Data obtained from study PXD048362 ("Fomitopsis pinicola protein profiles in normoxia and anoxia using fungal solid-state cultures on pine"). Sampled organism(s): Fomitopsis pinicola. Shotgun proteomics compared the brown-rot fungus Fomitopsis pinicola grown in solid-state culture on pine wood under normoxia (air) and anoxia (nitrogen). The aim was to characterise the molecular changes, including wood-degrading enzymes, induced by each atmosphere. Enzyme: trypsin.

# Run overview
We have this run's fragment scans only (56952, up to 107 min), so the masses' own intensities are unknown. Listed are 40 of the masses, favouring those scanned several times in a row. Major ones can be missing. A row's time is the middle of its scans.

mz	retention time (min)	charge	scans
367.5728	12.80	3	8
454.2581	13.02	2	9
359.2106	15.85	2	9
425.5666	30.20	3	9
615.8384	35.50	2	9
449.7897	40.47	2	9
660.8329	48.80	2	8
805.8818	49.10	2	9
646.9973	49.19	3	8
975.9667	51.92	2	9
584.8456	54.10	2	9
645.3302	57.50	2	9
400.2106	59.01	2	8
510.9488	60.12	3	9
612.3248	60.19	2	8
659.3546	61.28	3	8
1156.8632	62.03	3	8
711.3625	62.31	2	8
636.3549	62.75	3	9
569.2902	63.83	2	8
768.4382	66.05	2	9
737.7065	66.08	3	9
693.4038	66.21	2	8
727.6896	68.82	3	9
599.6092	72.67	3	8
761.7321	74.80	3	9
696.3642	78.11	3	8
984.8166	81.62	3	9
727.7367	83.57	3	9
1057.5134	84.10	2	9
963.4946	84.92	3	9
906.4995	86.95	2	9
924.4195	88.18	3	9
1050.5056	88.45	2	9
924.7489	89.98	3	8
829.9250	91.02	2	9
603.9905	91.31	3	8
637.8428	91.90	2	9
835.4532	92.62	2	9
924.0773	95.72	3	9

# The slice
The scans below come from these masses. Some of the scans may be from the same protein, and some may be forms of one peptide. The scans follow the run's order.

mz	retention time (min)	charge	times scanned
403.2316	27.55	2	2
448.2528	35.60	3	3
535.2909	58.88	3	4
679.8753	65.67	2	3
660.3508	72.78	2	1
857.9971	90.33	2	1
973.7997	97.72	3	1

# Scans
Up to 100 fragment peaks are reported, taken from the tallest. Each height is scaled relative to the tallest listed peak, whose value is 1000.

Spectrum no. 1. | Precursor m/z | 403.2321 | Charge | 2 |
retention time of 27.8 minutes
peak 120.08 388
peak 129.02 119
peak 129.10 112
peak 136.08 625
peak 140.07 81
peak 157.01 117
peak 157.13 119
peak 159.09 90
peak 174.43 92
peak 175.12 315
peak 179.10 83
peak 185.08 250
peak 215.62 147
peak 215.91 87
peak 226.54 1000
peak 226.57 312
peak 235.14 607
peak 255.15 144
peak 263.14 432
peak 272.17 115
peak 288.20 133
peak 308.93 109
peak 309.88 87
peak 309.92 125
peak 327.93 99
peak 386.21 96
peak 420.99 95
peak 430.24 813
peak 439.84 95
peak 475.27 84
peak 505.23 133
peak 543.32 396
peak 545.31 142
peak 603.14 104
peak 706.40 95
Assignments: 175.12 -> y1, 430.24 -> y4, 215.62 -> y4++, 543.32 -> y5, 263.14 -> b2, 235.14 -> a2, 136.08 -> imm Y
Peptide: VYIPTGR
Assignment confidence: high

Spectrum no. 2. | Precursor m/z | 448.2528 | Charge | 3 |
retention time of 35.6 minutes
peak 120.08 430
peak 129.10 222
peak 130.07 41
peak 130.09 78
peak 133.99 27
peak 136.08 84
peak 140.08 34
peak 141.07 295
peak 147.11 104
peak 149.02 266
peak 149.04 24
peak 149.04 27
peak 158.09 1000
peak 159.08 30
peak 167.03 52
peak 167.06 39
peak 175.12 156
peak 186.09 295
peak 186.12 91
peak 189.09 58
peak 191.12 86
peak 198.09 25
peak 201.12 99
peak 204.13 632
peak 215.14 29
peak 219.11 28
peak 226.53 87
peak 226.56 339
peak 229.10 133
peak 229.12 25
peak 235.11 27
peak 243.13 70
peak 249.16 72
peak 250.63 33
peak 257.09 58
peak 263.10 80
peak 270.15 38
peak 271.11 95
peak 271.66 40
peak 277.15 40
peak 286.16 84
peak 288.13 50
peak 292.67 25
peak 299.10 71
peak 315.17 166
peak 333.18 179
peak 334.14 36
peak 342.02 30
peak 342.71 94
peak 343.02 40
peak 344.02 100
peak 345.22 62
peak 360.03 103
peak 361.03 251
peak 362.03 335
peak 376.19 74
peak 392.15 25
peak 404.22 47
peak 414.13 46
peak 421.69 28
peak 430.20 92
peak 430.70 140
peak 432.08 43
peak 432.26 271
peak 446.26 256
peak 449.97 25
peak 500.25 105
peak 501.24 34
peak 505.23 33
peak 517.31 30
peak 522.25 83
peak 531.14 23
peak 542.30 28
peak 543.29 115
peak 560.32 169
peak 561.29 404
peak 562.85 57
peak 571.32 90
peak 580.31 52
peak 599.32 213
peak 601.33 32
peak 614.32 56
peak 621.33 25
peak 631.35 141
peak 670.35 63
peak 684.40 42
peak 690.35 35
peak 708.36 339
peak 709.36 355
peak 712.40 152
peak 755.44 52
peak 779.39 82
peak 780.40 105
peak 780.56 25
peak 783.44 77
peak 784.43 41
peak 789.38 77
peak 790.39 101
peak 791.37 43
Assignments: 175.12 -> y1, 345.22 -> y3, 432.26 -> y4, 560.32 -> y5, 631.35 -> y6, 229.12 -> b2, 500.25 -> b4, 250.63 -> b4++, 599.32 -> b5, 712.40 -> b6, 783.44 -> b7, 158.09 -> y1-NH3, 542.30 -> y5-H2O, 543.29 -> y5-NH3, 271.66 -> y5-H2O++, 614.32 -> y6-NH3, 201.12 -> a2
Peptide: IDRDVLAQSGIR
Assignment confidence: very high
Probably mixed in: NAFDLEGK (2+), giving 147.11 -> y1, 186.09 -> b2, 204.13 -> y2, 333.18 -> y3, 446.26 -> y4, 561.29 -> y5, 708.36 -> y6, 779.39 -> y7

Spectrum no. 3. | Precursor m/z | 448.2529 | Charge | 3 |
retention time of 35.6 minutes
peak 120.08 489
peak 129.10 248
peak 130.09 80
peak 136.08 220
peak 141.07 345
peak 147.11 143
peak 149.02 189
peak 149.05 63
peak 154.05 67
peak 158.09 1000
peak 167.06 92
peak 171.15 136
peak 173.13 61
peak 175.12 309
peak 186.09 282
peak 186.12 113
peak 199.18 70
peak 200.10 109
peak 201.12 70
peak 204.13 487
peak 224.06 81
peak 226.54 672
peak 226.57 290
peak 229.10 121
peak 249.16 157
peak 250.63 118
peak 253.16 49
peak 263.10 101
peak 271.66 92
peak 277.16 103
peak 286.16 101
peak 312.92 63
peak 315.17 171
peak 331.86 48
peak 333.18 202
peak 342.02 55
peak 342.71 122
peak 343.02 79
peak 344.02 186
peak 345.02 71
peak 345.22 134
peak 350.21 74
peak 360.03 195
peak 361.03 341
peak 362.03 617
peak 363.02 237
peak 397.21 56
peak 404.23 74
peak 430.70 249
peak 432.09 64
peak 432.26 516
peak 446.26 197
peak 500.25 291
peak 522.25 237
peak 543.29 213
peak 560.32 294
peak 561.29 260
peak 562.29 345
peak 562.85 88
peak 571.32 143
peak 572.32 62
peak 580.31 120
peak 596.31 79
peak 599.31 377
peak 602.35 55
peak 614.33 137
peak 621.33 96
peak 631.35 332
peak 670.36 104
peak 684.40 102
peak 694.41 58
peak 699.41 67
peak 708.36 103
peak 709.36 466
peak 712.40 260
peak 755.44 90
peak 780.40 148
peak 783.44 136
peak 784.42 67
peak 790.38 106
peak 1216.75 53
Same precursor as scan 2 and at about the same time. Recurring here: that scan's b5, b6, b7, y1, y3, y4, y5 and y6.
Assignments: 175.12 -> y1, 345.22 -> y3, 432.26 -> y4, 560.32 -> y5, 631.35 -> y6, 500.25 -> b4, 250.63 -> b4++, 599.31 -> b5, 712.40 -> b6, 783.44 -> b7, 158.09 -> y1-NH3, 543.29 -> y5-NH3, 271.66 -> y5-H2O++, 614.33 -> y6-NH3, 201.12 -> a2, 571.32 -> a5, 684.40 -> a6, 755.44 -> a7
Peptide: IDRDVLAQSGIR
Assignment confidence: very high
Probably mixed in: NAFDLEGK (2+), giving 147.11 -> y1, 186.09 -> b2, 204.13 -> y2, 333.18 -> y3, 446.26 -> y4, 561.29 -> y5, 708.36 -> y6

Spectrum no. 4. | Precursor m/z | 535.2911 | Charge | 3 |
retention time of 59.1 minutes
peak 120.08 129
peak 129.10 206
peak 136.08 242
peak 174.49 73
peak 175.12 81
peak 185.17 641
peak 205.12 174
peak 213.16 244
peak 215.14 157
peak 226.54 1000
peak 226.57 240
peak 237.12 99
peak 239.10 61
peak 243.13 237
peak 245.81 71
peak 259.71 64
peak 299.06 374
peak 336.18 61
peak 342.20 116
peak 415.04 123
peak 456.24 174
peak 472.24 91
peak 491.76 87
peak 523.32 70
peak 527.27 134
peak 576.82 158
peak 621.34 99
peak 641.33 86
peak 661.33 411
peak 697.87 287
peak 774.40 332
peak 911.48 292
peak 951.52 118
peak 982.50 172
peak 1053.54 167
Assignments: nothing assigned
Peptide: no reliable match

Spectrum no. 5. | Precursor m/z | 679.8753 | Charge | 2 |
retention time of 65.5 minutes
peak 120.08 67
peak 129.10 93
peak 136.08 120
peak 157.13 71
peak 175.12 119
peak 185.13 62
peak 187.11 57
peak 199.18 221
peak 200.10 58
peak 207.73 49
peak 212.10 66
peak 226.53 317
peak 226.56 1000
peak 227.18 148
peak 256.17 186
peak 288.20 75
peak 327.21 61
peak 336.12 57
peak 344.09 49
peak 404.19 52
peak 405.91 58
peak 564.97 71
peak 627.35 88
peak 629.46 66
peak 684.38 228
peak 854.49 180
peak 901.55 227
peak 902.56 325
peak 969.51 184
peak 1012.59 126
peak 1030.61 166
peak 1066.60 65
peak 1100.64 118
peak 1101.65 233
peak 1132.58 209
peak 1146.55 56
Assignments: 175.12 -> y1, 627.35 -> y6, 684.38 -> y7, 854.49 -> y9, 969.51 -> y10, 1132.58 -> y11, 227.18 -> b2, 199.18 -> a2, 336.12 -> int YDG, 136.08 -> imm Y
Peptide: ILYDGLGPNALGR
Assignment confidence: very high

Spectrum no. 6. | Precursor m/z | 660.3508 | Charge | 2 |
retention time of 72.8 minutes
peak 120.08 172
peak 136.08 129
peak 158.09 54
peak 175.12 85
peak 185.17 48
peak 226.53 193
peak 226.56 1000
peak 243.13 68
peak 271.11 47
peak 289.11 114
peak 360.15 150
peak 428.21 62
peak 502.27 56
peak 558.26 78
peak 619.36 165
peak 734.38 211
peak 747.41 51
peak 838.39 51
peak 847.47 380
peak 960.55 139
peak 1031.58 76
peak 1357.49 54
Assignments: 175.12 -> y1, 619.36 -> y5, 734.38 -> y6, 847.47 -> y7, 960.55 -> y8, 1031.58 -> y9, 289.11 -> b3, 360.15 -> b4, 158.09 -> y1-NH3, 271.11 -> b3-H2O, 120.08 -> imm F
Peptide: SSNAILDFTVPR
Assignment confidence: very high

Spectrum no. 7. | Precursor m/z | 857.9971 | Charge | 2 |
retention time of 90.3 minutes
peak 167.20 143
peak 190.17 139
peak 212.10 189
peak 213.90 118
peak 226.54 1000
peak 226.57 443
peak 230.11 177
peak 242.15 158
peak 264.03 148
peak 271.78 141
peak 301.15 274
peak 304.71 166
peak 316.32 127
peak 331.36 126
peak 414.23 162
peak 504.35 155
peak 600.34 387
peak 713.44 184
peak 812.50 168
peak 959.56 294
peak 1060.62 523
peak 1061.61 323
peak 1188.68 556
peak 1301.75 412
Assignments: nothing assigned
Peptide: no reliable match

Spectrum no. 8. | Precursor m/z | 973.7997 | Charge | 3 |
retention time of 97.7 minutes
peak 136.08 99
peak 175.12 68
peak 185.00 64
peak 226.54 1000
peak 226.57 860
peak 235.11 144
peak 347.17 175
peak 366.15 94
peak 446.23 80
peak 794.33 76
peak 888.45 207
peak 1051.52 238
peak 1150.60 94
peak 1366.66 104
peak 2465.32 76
Assignments: 175.12 -> y1, 347.17 -> y3, 446.23 -> y4, 888.45 -> y8, 1051.52 -> y9, 1150.60 -> y10, 1366.66 -> y12, 235.11 -> b2, 366.15 -> b3, 136.08 -> imm Y
Peptide: YAMIFEGVNDIGTAATDVYSQQVVGDR
Assignment confidence: high

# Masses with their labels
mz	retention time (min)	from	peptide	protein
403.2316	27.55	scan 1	VYIPTGR	MDM10
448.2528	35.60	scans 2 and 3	IDRDVLAQSGIR	Extracellular GDSL-like lipase/acylhydrolase (S8FE25)
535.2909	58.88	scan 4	unlabelled	-
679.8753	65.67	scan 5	ILYDGLGPNALGR	Extracellular GDSL-like lipase/acylhydrolase (S8FE25)
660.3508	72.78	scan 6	SSNAILDFTVPR	MDM10
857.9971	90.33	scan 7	unlabelled	-
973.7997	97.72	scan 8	YAMIFEGVNDIGTAATDVYSQQVVGDR	Extracellular GDSL-like lipase/acylhydrolase (S8FE25)

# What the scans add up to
- Scans 1 and 6: 2 peptides of Mitochondrial distribution and morphology protein 10 (MDM10, S8FWX5, Fomitopsis schrenkii). These scans cover residues 30-41 and 130-136 of its 447 residues.
- Scans 2, 3, 5 and 8: 3 peptides of Extracellular GDSL-like lipase/acylhydrolase (FOMPIDRAFT_129123, S8FE25, Fomitopsis schrenkii). These scans cover residues 238-289 of its 387 residues.